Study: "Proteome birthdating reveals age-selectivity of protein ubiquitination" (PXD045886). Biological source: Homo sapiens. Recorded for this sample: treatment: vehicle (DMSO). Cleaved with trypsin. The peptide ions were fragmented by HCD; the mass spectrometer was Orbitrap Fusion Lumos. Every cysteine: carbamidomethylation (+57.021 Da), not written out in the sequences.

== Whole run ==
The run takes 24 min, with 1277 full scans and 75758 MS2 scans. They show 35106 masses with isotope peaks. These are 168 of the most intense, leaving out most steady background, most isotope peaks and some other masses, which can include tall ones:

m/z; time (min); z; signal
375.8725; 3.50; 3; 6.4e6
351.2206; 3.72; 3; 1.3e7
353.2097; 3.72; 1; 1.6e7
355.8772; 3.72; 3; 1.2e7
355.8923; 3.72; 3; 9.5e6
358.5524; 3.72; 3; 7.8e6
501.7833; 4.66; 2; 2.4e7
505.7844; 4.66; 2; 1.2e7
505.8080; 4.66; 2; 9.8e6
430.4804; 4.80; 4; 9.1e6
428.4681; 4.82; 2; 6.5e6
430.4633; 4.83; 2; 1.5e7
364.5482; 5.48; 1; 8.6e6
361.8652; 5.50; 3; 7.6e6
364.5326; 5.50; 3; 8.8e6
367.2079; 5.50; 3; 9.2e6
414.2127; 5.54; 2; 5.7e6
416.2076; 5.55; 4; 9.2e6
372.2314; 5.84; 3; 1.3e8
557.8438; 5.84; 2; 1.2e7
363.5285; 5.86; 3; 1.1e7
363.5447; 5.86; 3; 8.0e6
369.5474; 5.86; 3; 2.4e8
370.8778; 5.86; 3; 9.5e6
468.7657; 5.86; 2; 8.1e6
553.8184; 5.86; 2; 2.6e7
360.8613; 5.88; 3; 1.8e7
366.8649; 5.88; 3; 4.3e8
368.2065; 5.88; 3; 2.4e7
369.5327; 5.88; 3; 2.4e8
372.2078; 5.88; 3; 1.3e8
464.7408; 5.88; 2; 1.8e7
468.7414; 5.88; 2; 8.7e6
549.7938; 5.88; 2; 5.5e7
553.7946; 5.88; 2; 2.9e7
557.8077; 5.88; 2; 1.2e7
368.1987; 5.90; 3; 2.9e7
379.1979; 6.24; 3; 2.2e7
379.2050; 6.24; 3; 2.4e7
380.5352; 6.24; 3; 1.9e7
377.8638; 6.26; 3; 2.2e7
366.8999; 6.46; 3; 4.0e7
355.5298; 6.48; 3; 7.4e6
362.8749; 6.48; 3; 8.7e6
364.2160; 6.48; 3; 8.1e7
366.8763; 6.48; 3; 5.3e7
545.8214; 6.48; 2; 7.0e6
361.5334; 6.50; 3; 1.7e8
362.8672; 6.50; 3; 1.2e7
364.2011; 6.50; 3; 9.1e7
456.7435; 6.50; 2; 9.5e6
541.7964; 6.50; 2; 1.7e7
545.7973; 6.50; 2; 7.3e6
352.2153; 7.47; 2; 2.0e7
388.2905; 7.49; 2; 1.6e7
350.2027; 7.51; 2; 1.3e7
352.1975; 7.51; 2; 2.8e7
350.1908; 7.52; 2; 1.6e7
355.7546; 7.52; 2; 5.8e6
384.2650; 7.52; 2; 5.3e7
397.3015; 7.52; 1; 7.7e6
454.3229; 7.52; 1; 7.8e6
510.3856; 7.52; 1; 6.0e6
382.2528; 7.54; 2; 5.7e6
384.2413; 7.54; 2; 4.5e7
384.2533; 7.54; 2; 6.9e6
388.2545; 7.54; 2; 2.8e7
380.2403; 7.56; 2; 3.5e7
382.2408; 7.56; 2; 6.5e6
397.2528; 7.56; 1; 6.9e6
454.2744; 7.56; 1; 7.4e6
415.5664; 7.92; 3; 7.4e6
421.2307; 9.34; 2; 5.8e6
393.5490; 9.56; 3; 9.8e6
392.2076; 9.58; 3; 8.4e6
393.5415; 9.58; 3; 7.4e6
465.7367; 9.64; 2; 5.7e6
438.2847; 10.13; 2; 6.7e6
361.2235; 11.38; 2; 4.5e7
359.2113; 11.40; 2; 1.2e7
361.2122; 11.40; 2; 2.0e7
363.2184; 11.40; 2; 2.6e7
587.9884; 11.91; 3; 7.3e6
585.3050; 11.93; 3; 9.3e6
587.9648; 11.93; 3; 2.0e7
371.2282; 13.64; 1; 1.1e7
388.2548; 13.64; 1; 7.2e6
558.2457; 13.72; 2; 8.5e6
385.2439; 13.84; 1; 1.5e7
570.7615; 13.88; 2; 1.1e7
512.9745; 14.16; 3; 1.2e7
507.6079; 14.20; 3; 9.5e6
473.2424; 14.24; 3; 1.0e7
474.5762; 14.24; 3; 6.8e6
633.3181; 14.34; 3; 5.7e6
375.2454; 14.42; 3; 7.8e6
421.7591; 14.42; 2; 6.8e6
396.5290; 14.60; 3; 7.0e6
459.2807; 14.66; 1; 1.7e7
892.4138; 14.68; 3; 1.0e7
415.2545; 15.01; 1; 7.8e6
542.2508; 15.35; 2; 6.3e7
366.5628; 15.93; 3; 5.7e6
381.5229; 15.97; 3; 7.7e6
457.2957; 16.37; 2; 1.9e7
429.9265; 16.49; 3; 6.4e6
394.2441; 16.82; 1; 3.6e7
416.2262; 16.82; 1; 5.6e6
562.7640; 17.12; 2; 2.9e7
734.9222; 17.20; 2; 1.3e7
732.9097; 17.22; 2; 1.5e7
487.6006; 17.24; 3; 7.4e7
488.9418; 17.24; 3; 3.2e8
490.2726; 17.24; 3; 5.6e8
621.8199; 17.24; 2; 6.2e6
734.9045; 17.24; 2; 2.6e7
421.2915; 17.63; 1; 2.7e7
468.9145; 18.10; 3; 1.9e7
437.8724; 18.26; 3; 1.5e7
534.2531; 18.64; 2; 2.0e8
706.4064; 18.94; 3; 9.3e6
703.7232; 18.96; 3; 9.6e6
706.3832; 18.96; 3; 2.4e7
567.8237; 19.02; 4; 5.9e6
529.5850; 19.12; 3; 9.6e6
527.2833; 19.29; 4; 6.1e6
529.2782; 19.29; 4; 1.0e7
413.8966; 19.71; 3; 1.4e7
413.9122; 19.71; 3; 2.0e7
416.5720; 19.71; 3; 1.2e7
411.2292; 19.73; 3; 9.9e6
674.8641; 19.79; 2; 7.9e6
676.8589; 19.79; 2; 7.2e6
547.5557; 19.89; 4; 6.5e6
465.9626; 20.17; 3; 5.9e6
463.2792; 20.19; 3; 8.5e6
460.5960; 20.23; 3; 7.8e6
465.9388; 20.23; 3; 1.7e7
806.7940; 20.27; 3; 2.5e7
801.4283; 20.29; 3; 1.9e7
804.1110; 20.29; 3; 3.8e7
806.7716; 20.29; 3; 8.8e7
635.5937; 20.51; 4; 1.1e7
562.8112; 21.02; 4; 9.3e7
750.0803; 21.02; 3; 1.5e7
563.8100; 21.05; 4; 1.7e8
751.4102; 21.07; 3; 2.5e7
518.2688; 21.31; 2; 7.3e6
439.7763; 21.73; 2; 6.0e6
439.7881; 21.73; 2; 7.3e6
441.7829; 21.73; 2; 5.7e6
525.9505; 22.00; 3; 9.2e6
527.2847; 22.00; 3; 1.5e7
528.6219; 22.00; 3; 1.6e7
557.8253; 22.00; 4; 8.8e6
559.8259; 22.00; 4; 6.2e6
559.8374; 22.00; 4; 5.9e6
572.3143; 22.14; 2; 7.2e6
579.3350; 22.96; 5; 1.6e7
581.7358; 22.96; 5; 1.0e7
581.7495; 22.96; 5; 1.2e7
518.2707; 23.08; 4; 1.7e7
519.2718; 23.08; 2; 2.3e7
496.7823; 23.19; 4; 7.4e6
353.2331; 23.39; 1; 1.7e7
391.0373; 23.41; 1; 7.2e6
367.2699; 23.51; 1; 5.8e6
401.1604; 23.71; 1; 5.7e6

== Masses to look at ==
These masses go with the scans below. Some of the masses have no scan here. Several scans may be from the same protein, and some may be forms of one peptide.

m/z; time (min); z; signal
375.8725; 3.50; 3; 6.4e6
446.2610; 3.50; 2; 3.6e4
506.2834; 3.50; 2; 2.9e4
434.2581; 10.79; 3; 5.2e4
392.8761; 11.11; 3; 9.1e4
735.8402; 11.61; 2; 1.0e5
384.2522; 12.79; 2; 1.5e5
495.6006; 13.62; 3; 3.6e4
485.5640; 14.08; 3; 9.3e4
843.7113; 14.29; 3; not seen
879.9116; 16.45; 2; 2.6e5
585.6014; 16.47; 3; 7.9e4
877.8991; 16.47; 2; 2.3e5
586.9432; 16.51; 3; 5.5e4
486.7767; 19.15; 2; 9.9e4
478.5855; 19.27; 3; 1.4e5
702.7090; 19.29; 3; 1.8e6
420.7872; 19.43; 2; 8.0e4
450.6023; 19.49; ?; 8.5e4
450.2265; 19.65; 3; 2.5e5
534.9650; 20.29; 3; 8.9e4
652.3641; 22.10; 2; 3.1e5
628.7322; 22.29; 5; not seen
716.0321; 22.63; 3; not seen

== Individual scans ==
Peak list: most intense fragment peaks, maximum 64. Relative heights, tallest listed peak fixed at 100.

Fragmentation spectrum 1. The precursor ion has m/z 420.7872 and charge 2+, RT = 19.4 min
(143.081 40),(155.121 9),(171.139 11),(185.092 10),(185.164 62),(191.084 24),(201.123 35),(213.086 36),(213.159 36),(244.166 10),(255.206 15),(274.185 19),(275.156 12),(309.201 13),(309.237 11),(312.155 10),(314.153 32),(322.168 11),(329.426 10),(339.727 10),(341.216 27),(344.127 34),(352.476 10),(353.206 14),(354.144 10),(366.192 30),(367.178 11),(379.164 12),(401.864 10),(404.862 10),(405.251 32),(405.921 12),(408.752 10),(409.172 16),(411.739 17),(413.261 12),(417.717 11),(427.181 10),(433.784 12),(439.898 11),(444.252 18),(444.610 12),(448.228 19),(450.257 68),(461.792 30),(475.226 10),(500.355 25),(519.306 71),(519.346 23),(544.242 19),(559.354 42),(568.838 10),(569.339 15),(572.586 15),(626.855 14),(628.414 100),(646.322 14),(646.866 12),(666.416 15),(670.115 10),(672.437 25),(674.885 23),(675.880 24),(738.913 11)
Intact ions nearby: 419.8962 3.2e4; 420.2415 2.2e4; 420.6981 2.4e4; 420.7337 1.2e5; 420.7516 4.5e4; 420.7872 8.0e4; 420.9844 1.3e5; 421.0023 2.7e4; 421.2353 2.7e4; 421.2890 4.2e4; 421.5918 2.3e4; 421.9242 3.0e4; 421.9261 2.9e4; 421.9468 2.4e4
Peak annotations: no assignments
Putative peptide: no confident match

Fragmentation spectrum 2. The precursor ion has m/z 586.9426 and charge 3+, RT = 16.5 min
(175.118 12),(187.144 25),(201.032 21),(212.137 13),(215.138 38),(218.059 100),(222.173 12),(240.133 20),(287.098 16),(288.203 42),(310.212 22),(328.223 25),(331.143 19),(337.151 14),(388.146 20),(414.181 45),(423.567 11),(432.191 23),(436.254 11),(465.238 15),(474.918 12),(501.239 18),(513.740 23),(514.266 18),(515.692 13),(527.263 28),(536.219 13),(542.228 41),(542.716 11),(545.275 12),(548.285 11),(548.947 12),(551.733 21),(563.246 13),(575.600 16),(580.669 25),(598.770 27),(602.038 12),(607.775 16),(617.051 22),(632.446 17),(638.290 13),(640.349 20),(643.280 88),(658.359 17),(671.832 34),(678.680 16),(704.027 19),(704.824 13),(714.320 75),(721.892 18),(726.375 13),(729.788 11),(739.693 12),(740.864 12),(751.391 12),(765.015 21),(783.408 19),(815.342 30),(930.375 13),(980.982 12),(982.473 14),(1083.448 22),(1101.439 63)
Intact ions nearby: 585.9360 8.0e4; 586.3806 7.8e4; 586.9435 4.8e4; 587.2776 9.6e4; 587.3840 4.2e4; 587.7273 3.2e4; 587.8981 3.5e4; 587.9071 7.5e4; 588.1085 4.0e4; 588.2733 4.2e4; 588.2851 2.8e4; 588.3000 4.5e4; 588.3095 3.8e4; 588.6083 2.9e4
Peak annotations:
m/z 222.173: y2 +AK[+4.0251]
m/z 643.280: y5 +TCC
m/z 714.320: y6 +A
m/z 607.775: y12^2+
m/z 218.059: b2 +GC
m/z 331.143: b3 +I
m/z 432.191: b4 +T
m/z 545.275: b5 +I
m/z 658.359: b6 +I
m/z 1083.448: y11-H2O
m/z 542.716: y11-NH3^2+
m/z 598.770: y12-H2O^2+
m/z 414.181: b4-H2O
m/z 527.263: b5-H2O
m/z 640.349: b6-H2O
m/z 187.144: internal IT-CO
m/z 215.138: internal IT
m/z 287.098: internal GGGD
m/z 310.212: internal ITI-H2O
m/z 328.223: internal ITI
Putative peptide: GCITIIGGGDTATCCAK[+4.0251]
Certainty: near certain

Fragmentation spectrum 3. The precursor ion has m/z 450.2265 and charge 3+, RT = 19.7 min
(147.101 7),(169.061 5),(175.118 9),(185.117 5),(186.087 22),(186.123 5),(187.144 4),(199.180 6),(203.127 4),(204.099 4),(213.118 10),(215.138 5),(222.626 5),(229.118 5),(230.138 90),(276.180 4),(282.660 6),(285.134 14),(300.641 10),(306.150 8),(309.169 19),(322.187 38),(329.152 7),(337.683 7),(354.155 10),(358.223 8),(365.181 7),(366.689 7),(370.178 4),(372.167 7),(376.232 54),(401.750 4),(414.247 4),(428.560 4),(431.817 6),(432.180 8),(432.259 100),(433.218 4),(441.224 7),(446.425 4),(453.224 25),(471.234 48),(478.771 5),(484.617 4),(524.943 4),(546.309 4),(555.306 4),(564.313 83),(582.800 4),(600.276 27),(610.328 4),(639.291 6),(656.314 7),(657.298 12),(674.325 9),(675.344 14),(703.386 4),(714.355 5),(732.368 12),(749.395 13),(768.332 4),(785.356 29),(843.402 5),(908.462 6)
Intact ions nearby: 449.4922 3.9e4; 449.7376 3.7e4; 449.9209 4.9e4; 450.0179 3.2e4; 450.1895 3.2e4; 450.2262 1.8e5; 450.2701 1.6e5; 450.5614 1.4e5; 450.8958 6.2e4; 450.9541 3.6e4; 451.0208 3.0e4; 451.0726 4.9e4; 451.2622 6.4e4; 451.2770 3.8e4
Peak annotations:
m/z 175.118: y1 +R
m/z 322.187: y2 +F
m/z 564.313: y4 +LE
m/z 282.660: y4^2+
m/z 749.395: y6 +GQ
m/z 285.134: b2 +HF
m/z 372.167: b3 +S
m/z 471.234: b4 +V
m/z 600.276: b5 +E
m/z 300.641: b5^2+
m/z 657.298: b6 +G
m/z 329.152: b6^2+
m/z 785.356: b7 +Q
m/z 433.218: y3-H2O
m/z 675.344: y5-NH3
m/z 337.683: y5-H2O^2+
m/z 732.368: y6-NH3
m/z 366.689: y6-NH3^2+
m/z 354.155: b3-H2O
m/z 453.224: b4-H2O
m/z 639.291: b6-H2O
m/z 768.332: b7-NH3
m/z 186.087: internal GQ
m/z 229.118: internal VE
Putative peptide: HFSVEGQLEFR
Certainty: near certain

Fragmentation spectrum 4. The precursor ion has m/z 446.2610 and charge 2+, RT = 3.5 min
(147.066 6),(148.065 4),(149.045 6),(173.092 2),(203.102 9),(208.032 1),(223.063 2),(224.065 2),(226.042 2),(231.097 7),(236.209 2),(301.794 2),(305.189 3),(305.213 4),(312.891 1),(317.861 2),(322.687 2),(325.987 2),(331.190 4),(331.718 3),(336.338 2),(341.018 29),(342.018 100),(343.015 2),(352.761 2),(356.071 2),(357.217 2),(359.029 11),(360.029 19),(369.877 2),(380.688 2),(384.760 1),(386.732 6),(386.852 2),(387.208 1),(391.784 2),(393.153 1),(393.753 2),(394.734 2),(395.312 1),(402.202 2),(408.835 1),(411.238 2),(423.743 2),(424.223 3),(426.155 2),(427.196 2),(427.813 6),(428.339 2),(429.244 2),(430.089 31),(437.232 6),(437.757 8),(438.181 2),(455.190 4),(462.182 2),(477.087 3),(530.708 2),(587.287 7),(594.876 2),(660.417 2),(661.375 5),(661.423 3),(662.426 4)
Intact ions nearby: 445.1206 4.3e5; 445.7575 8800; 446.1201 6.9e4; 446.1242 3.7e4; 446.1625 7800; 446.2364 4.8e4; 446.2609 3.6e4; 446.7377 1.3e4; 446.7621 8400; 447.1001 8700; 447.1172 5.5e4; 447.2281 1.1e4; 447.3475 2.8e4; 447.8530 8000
Peak annotations: no assignments
Putative peptide: no reliable match

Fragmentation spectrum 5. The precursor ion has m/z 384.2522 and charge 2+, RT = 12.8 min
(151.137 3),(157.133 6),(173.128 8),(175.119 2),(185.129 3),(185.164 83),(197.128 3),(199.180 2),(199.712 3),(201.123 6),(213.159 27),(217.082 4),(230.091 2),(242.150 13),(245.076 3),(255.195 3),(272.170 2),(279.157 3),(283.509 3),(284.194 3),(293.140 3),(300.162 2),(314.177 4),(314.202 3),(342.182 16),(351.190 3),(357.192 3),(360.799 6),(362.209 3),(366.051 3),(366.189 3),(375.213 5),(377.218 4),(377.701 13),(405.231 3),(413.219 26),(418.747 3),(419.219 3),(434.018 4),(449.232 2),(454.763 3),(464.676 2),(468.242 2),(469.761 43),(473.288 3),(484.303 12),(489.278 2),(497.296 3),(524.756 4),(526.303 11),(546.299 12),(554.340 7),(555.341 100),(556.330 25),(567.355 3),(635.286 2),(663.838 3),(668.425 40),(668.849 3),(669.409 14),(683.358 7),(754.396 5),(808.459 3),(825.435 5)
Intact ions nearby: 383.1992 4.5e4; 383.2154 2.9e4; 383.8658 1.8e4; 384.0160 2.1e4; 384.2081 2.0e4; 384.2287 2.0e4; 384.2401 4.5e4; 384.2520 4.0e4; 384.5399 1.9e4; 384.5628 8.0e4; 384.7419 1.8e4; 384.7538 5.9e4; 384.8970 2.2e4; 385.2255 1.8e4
Peak annotations:
m/z 151.137: y1 +K[+4.0251]
m/z 314.202: y2 +Y
m/z 484.303: y4 +AV
m/z 555.341: y5 +A
m/z 668.425: y6 +L
m/z 213.159: b2 +VL
m/z 284.194: b3 +A
m/z 185.164: a2
m/z 157.133: internal LA-CO
m/z 185.129: internal LA
m/z 242.150: internal AAV
Putative peptide: VLAAVYK[+4.0251]
Certainty: very likely

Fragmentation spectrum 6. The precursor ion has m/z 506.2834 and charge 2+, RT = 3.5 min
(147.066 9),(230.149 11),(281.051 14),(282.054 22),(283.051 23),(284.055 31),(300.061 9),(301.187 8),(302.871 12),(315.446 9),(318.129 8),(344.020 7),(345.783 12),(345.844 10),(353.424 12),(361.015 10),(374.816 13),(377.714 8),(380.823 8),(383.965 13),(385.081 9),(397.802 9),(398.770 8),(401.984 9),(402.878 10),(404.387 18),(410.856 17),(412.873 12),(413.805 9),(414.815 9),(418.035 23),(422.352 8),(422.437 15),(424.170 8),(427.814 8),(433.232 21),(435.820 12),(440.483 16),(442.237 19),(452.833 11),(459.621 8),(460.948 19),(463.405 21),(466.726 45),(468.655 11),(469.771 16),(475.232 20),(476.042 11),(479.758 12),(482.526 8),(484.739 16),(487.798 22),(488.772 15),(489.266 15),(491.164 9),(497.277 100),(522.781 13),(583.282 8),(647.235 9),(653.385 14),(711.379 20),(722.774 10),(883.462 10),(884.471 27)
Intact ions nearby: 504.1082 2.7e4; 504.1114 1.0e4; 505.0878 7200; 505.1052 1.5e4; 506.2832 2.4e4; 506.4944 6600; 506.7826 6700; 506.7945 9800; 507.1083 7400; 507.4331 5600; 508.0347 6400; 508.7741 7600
Peak annotations:
m/z 301.187: y3 +PGK
m/z 653.385: y6 +SHK
m/z 883.462: y8 +TE
m/z 442.237: y8^2+
m/z 230.149: b2 +KT
m/z 583.282: b5 +ESH
m/z 711.379: b6 +K
m/z 433.232: b8^2+ +PG
m/z 497.277: precursor-H2O^2+
m/z 318.129: internal TES
Putative peptide: KTESHKPGK
Certainty: near certain

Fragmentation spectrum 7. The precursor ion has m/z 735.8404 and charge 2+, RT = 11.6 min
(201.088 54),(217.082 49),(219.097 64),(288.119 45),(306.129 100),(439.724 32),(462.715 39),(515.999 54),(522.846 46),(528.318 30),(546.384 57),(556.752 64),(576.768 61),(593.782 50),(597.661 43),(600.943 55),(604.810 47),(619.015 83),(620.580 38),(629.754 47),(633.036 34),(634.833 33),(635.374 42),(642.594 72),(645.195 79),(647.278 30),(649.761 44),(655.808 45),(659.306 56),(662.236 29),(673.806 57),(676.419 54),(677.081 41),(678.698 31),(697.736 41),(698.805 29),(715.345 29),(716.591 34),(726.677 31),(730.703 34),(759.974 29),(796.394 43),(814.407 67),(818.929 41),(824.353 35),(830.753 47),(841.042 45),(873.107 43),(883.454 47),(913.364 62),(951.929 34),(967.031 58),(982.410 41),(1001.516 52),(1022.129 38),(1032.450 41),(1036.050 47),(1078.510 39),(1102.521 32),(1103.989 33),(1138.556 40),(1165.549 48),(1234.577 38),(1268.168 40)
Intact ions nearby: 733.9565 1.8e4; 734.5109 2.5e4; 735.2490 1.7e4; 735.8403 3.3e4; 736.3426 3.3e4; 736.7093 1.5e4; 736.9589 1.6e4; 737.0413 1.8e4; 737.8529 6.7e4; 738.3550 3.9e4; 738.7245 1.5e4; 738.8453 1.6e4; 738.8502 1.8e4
Peak annotations:
m/z 219.097: y2 +EA
m/z 306.129: y3 +S
m/z 814.407: b6
m/z 1165.549: b9 +STY
m/z 201.088: y2-H2O
m/z 288.119: y3-H2O
m/z 982.410: y9-H2O
m/z 796.394: b6-H2O
m/z 1234.577: b10-H2O
Putative peptide: DK[+114.0429]LNTQSTYSEA
Certainty: very likely

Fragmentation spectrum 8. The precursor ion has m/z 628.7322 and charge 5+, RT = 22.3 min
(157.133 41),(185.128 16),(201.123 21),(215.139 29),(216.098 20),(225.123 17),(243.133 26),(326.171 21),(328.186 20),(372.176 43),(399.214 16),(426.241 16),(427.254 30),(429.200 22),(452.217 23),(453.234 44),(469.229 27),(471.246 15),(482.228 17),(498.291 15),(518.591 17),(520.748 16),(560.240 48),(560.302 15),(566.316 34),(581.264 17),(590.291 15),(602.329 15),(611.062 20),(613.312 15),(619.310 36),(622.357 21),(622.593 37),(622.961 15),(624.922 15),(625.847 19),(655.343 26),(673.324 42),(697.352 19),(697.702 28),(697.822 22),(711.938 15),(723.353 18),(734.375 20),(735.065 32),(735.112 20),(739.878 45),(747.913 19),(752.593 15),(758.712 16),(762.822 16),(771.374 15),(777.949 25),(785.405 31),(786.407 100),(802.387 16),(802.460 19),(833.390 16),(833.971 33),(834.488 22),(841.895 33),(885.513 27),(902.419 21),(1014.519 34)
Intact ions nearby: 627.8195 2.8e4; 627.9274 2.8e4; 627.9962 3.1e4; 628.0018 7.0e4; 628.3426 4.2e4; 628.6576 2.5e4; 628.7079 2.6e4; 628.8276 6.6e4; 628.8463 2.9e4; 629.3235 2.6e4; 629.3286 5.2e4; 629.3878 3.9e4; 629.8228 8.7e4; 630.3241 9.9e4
Peak annotations: no assignments
Putative peptide: none found

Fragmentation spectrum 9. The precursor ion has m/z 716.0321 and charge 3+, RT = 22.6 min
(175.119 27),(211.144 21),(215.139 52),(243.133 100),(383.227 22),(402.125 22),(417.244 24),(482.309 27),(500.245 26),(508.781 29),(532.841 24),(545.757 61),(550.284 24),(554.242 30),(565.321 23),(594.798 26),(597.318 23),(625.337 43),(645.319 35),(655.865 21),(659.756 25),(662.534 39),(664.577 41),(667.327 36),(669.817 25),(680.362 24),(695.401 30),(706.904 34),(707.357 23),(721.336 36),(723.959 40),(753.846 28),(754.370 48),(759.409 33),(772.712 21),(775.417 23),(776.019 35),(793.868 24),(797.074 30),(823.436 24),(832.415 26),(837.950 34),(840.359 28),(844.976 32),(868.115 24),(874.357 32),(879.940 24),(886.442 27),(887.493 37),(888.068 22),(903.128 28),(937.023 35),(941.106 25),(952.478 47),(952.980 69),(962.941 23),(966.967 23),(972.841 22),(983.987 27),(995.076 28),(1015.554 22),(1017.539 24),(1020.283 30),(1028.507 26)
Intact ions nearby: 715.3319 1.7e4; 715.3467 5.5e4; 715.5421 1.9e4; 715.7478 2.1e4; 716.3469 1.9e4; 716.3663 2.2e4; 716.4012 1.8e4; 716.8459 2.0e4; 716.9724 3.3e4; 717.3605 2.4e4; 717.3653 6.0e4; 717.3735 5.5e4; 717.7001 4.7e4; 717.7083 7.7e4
Peak annotations:
m/z 175.119: y1 +R
m/z 417.244: y3 +LE
m/z 887.493: y6 +EK[+114.0429]V
m/z 1015.554: y7 +Q
m/z 952.478: y16^2+
m/z 243.133: b2 +IE
m/z 886.442: y15-NH3^2+
m/z 215.139: a2
m/z 952.980: y16^2+ 13C
Putative peptide: IEDGNDFGVAIQEK[+114.0429]VLER
Certainty: very likely

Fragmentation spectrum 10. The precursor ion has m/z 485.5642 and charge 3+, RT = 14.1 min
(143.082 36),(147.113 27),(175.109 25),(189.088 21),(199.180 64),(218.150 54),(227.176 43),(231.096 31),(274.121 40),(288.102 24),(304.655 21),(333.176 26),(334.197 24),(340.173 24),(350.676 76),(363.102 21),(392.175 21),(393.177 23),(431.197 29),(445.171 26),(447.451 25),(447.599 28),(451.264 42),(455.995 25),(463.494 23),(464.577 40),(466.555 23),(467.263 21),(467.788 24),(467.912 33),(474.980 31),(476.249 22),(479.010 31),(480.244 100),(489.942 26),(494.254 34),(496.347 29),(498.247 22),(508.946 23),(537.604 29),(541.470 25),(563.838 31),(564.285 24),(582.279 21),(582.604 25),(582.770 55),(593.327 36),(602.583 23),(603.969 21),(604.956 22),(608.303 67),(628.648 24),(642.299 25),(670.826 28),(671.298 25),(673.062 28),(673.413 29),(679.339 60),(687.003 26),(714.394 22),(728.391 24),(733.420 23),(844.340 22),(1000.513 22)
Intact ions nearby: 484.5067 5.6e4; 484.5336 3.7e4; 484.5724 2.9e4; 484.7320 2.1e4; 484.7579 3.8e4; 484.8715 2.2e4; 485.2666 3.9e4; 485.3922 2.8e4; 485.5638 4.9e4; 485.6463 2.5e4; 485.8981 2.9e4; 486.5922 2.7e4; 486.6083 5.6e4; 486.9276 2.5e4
Peak annotations:
m/z 147.113: y1 +K
m/z 218.150: y2 +A
m/z 333.176: y3 +D
m/z 480.244: y4 +F
m/z 608.303: y5 +Q
m/z 304.655: y5^2+
m/z 679.339: y6 +A
m/z 340.173: y6^2+
m/z 671.298: y10^2+
m/z 274.121: b2 +LC
m/z 582.279: y9-H2O^2+
m/z 582.770: y9-NH3^2+
Putative peptide: LCEK[+114.0429]MAQFDAK
Certainty: near certain

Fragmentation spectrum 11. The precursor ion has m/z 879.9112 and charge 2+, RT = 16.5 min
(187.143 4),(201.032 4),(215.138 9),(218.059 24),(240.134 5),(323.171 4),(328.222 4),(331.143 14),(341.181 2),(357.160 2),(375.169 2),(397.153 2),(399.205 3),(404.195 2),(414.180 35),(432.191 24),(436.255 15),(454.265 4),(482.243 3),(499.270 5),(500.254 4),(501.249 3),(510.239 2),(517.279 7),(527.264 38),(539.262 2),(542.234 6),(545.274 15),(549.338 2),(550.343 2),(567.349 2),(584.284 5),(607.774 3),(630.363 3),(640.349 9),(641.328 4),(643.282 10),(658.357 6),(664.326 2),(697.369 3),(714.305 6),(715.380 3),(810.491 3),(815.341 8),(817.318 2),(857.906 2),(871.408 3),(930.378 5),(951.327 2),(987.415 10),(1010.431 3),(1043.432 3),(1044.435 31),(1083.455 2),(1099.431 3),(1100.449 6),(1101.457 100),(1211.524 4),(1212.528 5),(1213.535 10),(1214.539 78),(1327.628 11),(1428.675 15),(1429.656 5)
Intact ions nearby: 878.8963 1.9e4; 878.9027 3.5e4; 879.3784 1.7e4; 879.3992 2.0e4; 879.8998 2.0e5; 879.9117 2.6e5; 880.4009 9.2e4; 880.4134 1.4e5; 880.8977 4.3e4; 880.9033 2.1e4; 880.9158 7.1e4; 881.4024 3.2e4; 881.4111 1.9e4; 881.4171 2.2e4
The same neutral mass as scan 2, at another charge and at about the same time. The peaks in common include scan 2's b2, b3, b4, b5, b6, y5 and y12^2+.
Peak annotations:
m/z 542.234: y4
m/z 643.282: y5 +T
m/z 987.415: y9
m/z 1044.435: y10 +G
m/z 1101.457: y11 +G
m/z 1214.539: y12 +I
m/z 607.774: y12^2+
m/z 1327.628: y13 +I
m/z 1428.675: y14 +T
m/z 218.059: b2 +GC
m/z 331.143: b3 +I
m/z 432.191: b4 +T
m/z 545.274: b5 +I
m/z 658.357: b6 +I
m/z 715.380: b7 +G
m/z 1083.455: y11-H2O
m/z 414.180: b4-H2O
m/z 527.264: b5-H2O
m/z 640.349: b6-H2O
m/z 697.369: b7-H2O
m/z 404.195: a4
m/z 517.279: a5
m/z 630.363: a6
m/z 187.143: internal IT-CO
m/z 215.138: internal IT
m/z 328.222: internal ITI
m/z 357.160: internal CIT-H2O
m/z 375.169: internal CIT
Putative peptide: GCITIIGGGDTATCCAK[+4.0251]
Certainty: near certain

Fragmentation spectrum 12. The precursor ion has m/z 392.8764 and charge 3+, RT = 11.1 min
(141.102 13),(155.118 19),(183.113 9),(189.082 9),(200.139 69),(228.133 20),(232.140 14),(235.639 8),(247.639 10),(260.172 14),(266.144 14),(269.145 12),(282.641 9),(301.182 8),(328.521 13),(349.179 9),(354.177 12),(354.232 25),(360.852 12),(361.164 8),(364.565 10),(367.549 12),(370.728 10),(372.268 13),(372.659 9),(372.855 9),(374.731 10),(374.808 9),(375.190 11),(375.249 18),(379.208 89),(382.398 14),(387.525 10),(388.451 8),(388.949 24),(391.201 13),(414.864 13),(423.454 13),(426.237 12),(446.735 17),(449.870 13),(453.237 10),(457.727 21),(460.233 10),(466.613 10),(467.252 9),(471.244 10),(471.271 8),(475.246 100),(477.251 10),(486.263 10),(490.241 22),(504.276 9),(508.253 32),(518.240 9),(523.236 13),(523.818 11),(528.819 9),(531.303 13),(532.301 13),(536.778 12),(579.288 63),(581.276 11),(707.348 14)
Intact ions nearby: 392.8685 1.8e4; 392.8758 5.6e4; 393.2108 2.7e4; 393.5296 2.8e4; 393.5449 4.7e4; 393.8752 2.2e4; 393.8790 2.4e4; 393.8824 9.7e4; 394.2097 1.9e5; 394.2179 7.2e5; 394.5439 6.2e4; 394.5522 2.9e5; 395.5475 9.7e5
Peak annotations:
m/z 232.140: y2 +GR
m/z 379.208: y3 +F
m/z 508.253: y4 +E
m/z 579.288: y5 +A
m/z 707.348: y6 +Q
m/z 354.177: y6^2+
m/z 475.246: y7^2+ +K[+114.0429]
m/z 228.133: b2 +NI
m/z 235.639: b3^2+ +K[+114.0429]
m/z 490.241: y4-H2O
m/z 200.139: a2
Putative peptide: NIK[+114.0429]QAEFGR
Certainty: near certain

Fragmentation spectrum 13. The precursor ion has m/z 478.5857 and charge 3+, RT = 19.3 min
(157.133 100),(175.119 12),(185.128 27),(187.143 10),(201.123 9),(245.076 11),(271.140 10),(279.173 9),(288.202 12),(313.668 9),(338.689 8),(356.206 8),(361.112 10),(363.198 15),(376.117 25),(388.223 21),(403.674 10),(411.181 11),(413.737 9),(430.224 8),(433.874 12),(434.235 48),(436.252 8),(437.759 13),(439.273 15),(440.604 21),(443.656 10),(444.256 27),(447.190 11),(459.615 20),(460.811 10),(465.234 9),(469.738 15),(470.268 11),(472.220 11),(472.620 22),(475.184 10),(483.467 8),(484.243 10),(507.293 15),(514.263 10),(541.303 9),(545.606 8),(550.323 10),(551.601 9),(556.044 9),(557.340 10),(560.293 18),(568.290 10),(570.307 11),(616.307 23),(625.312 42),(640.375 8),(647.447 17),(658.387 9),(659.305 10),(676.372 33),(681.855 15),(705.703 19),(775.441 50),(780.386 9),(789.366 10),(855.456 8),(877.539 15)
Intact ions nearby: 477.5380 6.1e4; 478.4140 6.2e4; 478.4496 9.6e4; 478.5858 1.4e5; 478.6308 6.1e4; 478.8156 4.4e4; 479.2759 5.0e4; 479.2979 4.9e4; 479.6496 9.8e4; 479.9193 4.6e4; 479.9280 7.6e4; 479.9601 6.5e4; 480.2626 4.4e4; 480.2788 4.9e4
Peak annotations:
m/z 175.119: y1 +R
m/z 363.198: y3 +TS
m/z 434.235: y4 +A
m/z 676.372: y5 +K[+114.0429]
m/z 338.689: y5^2+
m/z 775.441: y6 +V
m/z 388.223: y6^2+
m/z 437.759: y7^2+ +V
m/z 625.312: y10^2+ +MDE
m/z 681.855: y11^2+ +L
m/z 185.128: b2 +AL
m/z 659.305: b6
m/z 616.307: y10-H2O^2+
m/z 157.133: a2
m/z 245.076: internal DE
m/z 376.117: internal MDE
m/z 475.184: internal MDEV
Putative peptide: ALMDEVVK[+114.0429]ATSR
Certainty: near certain

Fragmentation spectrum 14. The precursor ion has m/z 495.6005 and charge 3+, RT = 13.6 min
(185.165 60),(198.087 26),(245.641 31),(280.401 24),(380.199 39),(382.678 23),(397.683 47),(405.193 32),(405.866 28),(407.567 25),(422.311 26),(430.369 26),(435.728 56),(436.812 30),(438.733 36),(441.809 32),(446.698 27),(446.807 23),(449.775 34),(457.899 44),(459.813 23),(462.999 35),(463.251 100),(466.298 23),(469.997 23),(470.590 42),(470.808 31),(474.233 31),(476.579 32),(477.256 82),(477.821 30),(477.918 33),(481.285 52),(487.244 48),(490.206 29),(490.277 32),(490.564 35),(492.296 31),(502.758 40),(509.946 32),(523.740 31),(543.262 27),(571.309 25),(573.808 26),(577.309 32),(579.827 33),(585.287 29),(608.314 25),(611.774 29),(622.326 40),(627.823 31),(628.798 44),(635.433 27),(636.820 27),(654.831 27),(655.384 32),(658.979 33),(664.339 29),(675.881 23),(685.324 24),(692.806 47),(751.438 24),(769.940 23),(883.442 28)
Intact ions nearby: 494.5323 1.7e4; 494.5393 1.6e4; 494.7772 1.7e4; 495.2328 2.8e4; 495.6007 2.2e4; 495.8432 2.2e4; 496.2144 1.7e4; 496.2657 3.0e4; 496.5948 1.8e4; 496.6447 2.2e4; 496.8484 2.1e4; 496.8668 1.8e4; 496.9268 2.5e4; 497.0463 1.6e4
Peak annotations:
m/z 490.277: y4
m/z 245.641: y4^2+
m/z 577.309: y5 +S
m/z 664.339: y6 +S
m/z 487.244: y9^2+ +PDP
m/z 636.820: y11^2+ +K[+114.0429]G
m/z 627.823: y11-H2O^2+
m/z 185.165: a2
Putative peptide: LVK[+114.0429]GPDPSSPAFR
Certainty: likely

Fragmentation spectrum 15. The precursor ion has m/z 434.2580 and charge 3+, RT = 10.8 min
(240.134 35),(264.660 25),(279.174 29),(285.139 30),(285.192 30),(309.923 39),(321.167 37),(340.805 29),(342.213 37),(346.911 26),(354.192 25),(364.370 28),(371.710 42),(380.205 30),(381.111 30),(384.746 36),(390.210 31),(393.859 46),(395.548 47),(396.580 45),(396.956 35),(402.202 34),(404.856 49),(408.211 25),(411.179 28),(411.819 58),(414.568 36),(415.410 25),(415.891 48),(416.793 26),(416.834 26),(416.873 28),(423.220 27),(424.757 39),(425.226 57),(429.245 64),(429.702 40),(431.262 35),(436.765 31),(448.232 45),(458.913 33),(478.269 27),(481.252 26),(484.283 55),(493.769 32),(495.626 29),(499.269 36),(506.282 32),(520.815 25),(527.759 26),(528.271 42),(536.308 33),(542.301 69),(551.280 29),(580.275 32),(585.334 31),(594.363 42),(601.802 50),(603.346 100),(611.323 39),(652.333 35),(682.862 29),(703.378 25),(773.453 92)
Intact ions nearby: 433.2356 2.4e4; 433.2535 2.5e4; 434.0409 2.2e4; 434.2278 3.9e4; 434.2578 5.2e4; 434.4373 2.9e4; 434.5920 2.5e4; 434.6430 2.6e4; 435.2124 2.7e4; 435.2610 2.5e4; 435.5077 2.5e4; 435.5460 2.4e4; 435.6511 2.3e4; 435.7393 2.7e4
Peak annotations:
m/z 603.346: y4
m/z 773.453: y6 +GI
m/z 436.765: y7^2+ +V
m/z 429.245: b5
m/z 264.660: b6^2+ +V
m/z 585.334: b7 +G
m/z 520.815: b11^2+
Putative peptide: SKGGVVGIKVDK[+114.0429]
Certainty: likely
Lower-ranked matches: SKGGVVGIK[+114.0429]VDK - long shot
The peaks do not settle the modification site.

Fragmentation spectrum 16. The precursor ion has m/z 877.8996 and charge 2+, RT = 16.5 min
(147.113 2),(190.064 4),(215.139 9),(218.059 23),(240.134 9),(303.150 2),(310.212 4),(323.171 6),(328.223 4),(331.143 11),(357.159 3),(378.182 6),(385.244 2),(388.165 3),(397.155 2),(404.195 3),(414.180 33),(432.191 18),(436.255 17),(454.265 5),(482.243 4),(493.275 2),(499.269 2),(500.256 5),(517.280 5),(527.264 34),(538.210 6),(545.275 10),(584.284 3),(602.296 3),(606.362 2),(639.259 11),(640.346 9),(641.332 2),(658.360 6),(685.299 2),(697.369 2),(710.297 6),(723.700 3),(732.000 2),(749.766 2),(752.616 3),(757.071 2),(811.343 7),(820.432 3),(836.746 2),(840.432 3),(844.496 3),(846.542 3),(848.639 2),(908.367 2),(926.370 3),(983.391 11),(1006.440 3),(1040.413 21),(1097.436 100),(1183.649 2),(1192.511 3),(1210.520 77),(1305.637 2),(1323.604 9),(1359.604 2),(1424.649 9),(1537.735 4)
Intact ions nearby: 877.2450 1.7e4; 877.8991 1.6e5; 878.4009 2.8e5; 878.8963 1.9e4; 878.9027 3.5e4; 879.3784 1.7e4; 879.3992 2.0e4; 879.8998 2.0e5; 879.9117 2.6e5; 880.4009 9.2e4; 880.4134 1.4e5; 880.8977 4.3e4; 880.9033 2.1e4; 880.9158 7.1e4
Relative to scan 2, the neutral mass is about 4.02 Da lighter. The peaks in common include that scan's b2, b3, b4, b5 and b6. Shifted by that mass: scan 2's y5 to 639.259, y6 to 710.297.
Peak annotations:
m/z 147.113: y1 +K
m/z 378.182: y3 +CA
m/z 538.210: y4 +C
m/z 639.259: y5 +T
m/z 710.297: y6 +A
m/z 811.343: y7 +T
m/z 926.370: y8 +D
m/z 983.391: y9 +G
m/z 1040.413: y10 +G
m/z 1097.436: y11 +G
m/z 1210.520: y12 +I
m/z 1323.604: y13 +I
m/z 1424.649: y14 +T
m/z 1537.735: y15 +I
m/z 218.059: b2 +GC
m/z 331.143: b3 +I
m/z 432.191: b4 +T
m/z 545.275: b5 +I
m/z 658.360: b6 +I
m/z 908.367: y8-H2O
m/z 1192.511: y12-H2O
m/z 414.180: b4-H2O
m/z 527.264: b5-H2O
m/z 640.346: b6-H2O
m/z 697.369: b7-H2O
m/z 1359.604: b14-H2O
m/z 190.064: a2
m/z 303.150: a3
m/z 404.195: a4
m/z 517.280: a5
m/z 215.139: internal IT
m/z 310.212: internal ITI-H2O
m/z 328.223: internal ITI
m/z 385.244: internal TIIG
Putative peptide: GCITIIGGGDTATCCAK
Certainty: near certain

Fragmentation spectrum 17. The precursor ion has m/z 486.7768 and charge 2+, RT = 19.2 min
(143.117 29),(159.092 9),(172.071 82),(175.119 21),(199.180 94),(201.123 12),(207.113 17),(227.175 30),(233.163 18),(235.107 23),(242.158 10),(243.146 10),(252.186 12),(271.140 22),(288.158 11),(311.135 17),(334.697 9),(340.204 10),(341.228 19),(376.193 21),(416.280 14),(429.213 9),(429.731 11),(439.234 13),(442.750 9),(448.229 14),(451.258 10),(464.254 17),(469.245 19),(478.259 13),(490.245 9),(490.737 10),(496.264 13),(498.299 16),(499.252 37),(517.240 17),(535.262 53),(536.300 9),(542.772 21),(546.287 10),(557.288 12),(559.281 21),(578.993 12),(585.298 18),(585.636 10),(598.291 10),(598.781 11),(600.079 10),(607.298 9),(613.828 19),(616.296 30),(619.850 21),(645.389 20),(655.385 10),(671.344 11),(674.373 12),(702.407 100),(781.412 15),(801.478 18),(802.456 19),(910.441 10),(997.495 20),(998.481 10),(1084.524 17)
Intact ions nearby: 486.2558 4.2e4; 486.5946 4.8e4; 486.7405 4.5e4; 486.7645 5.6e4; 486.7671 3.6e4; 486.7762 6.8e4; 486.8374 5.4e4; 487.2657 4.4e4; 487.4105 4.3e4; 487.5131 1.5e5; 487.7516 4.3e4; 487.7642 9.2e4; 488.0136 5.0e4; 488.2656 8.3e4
Peak annotations:
m/z 252.186: y2 +TK[+4.0251]
m/z 645.389: y5 +FVF
m/z 702.407: y6 +G
m/z 801.478: y7 +V
m/z 172.071: b2 +GN
m/z 271.140: b3 +V
m/z 311.135: b4-NH3
m/z 243.146: a3
m/z 478.259: precursor-NH3^2+
Putative peptide: GNVGFVFTK[+4.0251]
Certainty: near certain

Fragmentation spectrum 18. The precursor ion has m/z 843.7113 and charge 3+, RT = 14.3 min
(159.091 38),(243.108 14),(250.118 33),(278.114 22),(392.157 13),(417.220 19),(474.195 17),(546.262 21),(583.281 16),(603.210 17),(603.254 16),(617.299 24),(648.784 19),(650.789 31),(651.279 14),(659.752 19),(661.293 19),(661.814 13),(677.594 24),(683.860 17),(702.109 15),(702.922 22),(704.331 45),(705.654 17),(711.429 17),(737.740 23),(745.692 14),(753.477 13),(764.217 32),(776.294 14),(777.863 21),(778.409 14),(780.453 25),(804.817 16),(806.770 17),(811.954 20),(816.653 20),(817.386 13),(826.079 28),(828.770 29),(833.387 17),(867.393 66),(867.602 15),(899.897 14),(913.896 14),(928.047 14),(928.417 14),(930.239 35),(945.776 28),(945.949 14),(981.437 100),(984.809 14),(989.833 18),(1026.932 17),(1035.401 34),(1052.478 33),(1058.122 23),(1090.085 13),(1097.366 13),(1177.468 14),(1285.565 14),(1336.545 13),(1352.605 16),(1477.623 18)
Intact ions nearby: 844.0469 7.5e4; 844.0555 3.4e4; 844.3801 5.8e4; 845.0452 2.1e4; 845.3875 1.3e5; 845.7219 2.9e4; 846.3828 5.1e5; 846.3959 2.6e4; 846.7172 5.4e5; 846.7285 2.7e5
Peak annotations:
m/z 417.220: y3 +QNR
m/z 546.262: y4 +E
m/z 617.299: y5 +A
m/z 704.331: y6 +S
m/z 867.393: y7 +Y
m/z 981.437: y8 +N
m/z 1052.478: y9 +A
m/z 1352.605: y11 +NW
m/z 278.114: b2 +NY
m/z 392.157: b3 +N
m/z 833.387: b6 +K[+114.0429]QA
m/z 250.118: a2
m/z 159.091: imm W
Putative peptide: NYNK[+114.0429]QASEQNWANYSAEQNR
Certainty: near certain

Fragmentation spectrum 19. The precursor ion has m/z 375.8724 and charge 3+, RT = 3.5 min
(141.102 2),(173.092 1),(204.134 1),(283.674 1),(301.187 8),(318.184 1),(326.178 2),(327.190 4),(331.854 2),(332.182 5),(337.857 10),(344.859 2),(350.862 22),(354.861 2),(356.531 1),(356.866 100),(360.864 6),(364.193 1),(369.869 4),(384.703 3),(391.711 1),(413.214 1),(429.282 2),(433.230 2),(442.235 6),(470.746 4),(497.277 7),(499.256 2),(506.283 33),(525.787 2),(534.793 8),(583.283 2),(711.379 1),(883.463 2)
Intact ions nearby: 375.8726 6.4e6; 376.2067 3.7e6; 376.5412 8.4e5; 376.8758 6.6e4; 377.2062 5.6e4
Relative to scan 6, this peptide measures about 114.04 Da heavier. The peaks in common include scan 6's y3, y8 and y8^2+.
Peak annotations:
m/z 204.134: y2 +GK
m/z 301.187: y3 +P
m/z 429.282: y4 +K
m/z 283.674: y5^2+ +H
m/z 327.190: y6^2+ +S
m/z 391.711: y7^2+ +E
m/z 883.463: y8 +T
m/z 442.235: y8^2+
m/z 413.214: b6^2+
m/z 318.184: y6-H2O^2+
m/z 433.230: y8-H2O^2+
m/z 369.869: precursor-H2O^3+
Putative peptide: K[+114.0429]TESHKPGK
Certainty: very likely

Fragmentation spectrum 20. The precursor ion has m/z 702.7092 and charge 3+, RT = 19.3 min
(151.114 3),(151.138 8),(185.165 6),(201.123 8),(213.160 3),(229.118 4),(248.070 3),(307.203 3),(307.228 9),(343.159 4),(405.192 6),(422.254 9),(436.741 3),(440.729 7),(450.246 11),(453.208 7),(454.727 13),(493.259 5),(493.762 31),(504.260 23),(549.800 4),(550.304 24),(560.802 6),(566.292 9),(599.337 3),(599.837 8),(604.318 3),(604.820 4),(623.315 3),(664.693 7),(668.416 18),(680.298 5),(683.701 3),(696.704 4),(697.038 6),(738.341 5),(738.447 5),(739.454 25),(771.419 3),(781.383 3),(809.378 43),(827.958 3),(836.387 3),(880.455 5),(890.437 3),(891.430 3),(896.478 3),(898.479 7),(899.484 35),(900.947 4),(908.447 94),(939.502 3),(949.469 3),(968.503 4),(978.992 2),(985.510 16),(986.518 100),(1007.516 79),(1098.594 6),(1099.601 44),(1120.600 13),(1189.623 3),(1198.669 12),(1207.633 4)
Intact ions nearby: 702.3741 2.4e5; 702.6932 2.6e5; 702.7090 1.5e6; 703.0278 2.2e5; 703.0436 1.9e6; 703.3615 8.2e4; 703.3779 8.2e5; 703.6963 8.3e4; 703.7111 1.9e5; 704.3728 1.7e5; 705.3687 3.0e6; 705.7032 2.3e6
Peak annotations: no assignments
Putative peptide: unidentified

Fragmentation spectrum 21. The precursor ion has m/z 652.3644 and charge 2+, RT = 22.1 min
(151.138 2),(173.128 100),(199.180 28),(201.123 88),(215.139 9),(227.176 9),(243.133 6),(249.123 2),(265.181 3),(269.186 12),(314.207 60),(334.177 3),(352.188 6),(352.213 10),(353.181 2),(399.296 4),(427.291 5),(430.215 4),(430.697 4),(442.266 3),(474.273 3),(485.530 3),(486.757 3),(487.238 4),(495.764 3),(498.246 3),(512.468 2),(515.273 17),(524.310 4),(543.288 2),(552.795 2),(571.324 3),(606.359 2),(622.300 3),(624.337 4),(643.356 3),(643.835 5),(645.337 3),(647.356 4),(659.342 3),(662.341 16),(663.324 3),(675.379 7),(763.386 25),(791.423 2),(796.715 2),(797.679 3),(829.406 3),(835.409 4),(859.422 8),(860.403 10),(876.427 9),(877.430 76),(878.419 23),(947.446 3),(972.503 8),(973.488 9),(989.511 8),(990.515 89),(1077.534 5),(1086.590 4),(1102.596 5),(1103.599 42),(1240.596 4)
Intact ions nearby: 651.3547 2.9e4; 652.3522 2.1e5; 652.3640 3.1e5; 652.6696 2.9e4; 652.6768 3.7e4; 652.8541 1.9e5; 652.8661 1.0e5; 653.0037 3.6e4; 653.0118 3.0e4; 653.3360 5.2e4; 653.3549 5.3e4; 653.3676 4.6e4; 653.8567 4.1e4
Peak annotations:
m/z 151.138: y1 +K[+4.0251]
m/z 265.181: y2 +N
m/z 352.213: y3 +S
m/z 515.273: y4 +Y
m/z 662.341: y5 +F
m/z 763.386: y6 +T
m/z 877.430: y7 +N
m/z 990.515: y8 +I
m/z 495.764: y8^2+
m/z 1103.599: y9 +I
m/z 201.123: b2 +SL
m/z 314.207: b3 +I
m/z 427.291: b4 +I
m/z 498.246: y4-NH3
m/z 859.422: y7-H2O
m/z 860.403: y7-NH3
m/z 430.215: y7-H2O^2+
m/z 972.503: y8-H2O
m/z 973.488: y8-NH3
m/z 486.757: y8-H2O^2+
m/z 1086.590: y9-NH3
m/z 524.310: b5-NH3
m/z 173.128: a2
m/z 399.296: a4
m/z 643.356: precursor-H2O^2+
m/z 199.180: internal LI-CO
m/z 227.176: internal LI
m/z 249.123: internal TF
m/z 442.266: internal IINT
Putative peptide: SLIINTFYSNK[+4.0251]
Certainty: near certain

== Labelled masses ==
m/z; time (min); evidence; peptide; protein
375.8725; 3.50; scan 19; K[+114.0429]TESHKPGK; H2AC21
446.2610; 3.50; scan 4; unknown; -
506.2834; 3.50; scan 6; KTESHKPGK; H2AC21
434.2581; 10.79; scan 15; SKGGVVGIKVDK[+114.0429] (site uncertain); ALDOA
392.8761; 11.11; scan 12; NIK[+114.0429]QAEFGR; AHCYL1 (or a close relative)
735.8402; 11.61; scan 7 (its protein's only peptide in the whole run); DK[+114.0429]LNTQSTYSEA; NRP1 (rests on one peptide)
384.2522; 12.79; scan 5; VLAAVYK[+4.0251]; ALDOA (or a close relative)
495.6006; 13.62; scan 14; LVK[+114.0429]GPDPSSPAFR (uncertain); THBS1, if the peptide is right
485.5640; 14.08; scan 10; LCEK[+114.0429]MAQFDAK; EEF1G
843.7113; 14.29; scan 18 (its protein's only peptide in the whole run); NYNK[+114.0429]QASEQNWANYSAEQNR; GJA1 (rests on one peptide)
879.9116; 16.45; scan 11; GCITIIGGGDTATCCAK[+4.0251]; PGK1
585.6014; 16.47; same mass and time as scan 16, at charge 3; GCITIIGGGDTATCCAK; PGK1
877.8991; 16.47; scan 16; GCITIIGGGDTATCCAK; PGK1
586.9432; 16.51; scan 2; GCITIIGGGDTATCCAK[+4.0251]; PGK1
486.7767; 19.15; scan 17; GNVGFVFTK[+4.0251]; RPLP0P6 (or a close relative)
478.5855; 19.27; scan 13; ALMDEVVK[+114.0429]ATSR; PGK1
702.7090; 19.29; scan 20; unknown; -
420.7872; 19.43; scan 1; unknown; -
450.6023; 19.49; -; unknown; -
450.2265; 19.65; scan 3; HFSVEGQLEFR; HSP90AB1 (or a close relative)
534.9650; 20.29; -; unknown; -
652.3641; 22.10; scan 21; SLIINTFYSNK[+4.0251]; HSP90AB1 (or a close relative)
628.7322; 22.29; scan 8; unknown; -
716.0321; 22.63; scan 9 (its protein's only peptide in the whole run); IEDGNDFGVAIQEK[+114.0429]VLER; PSME2 (rests on one peptide)

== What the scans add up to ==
- Scans 2, 11, 13 and 16: 2 peptides of Phosphoglycerate kinase 1 (PGK1, P00558). These scans cover residues 354-382 of its 417 residues.
- Scans 3 and 21: 2 peptides of Heat shock protein HSP 90-beta (HSP90AB1, P08238). These scans cover residues 26-36 and 320-330 of its 724 residues. Each could also come from a close relative.
- Scans 5 and 15: 2 peptides of Fructose-bisphosphate aldolase A (ALDOA, P04075). These scans cover residues 100-111 and 209-215 of its 364 residues. 1 of the peptides could also come from a close relative.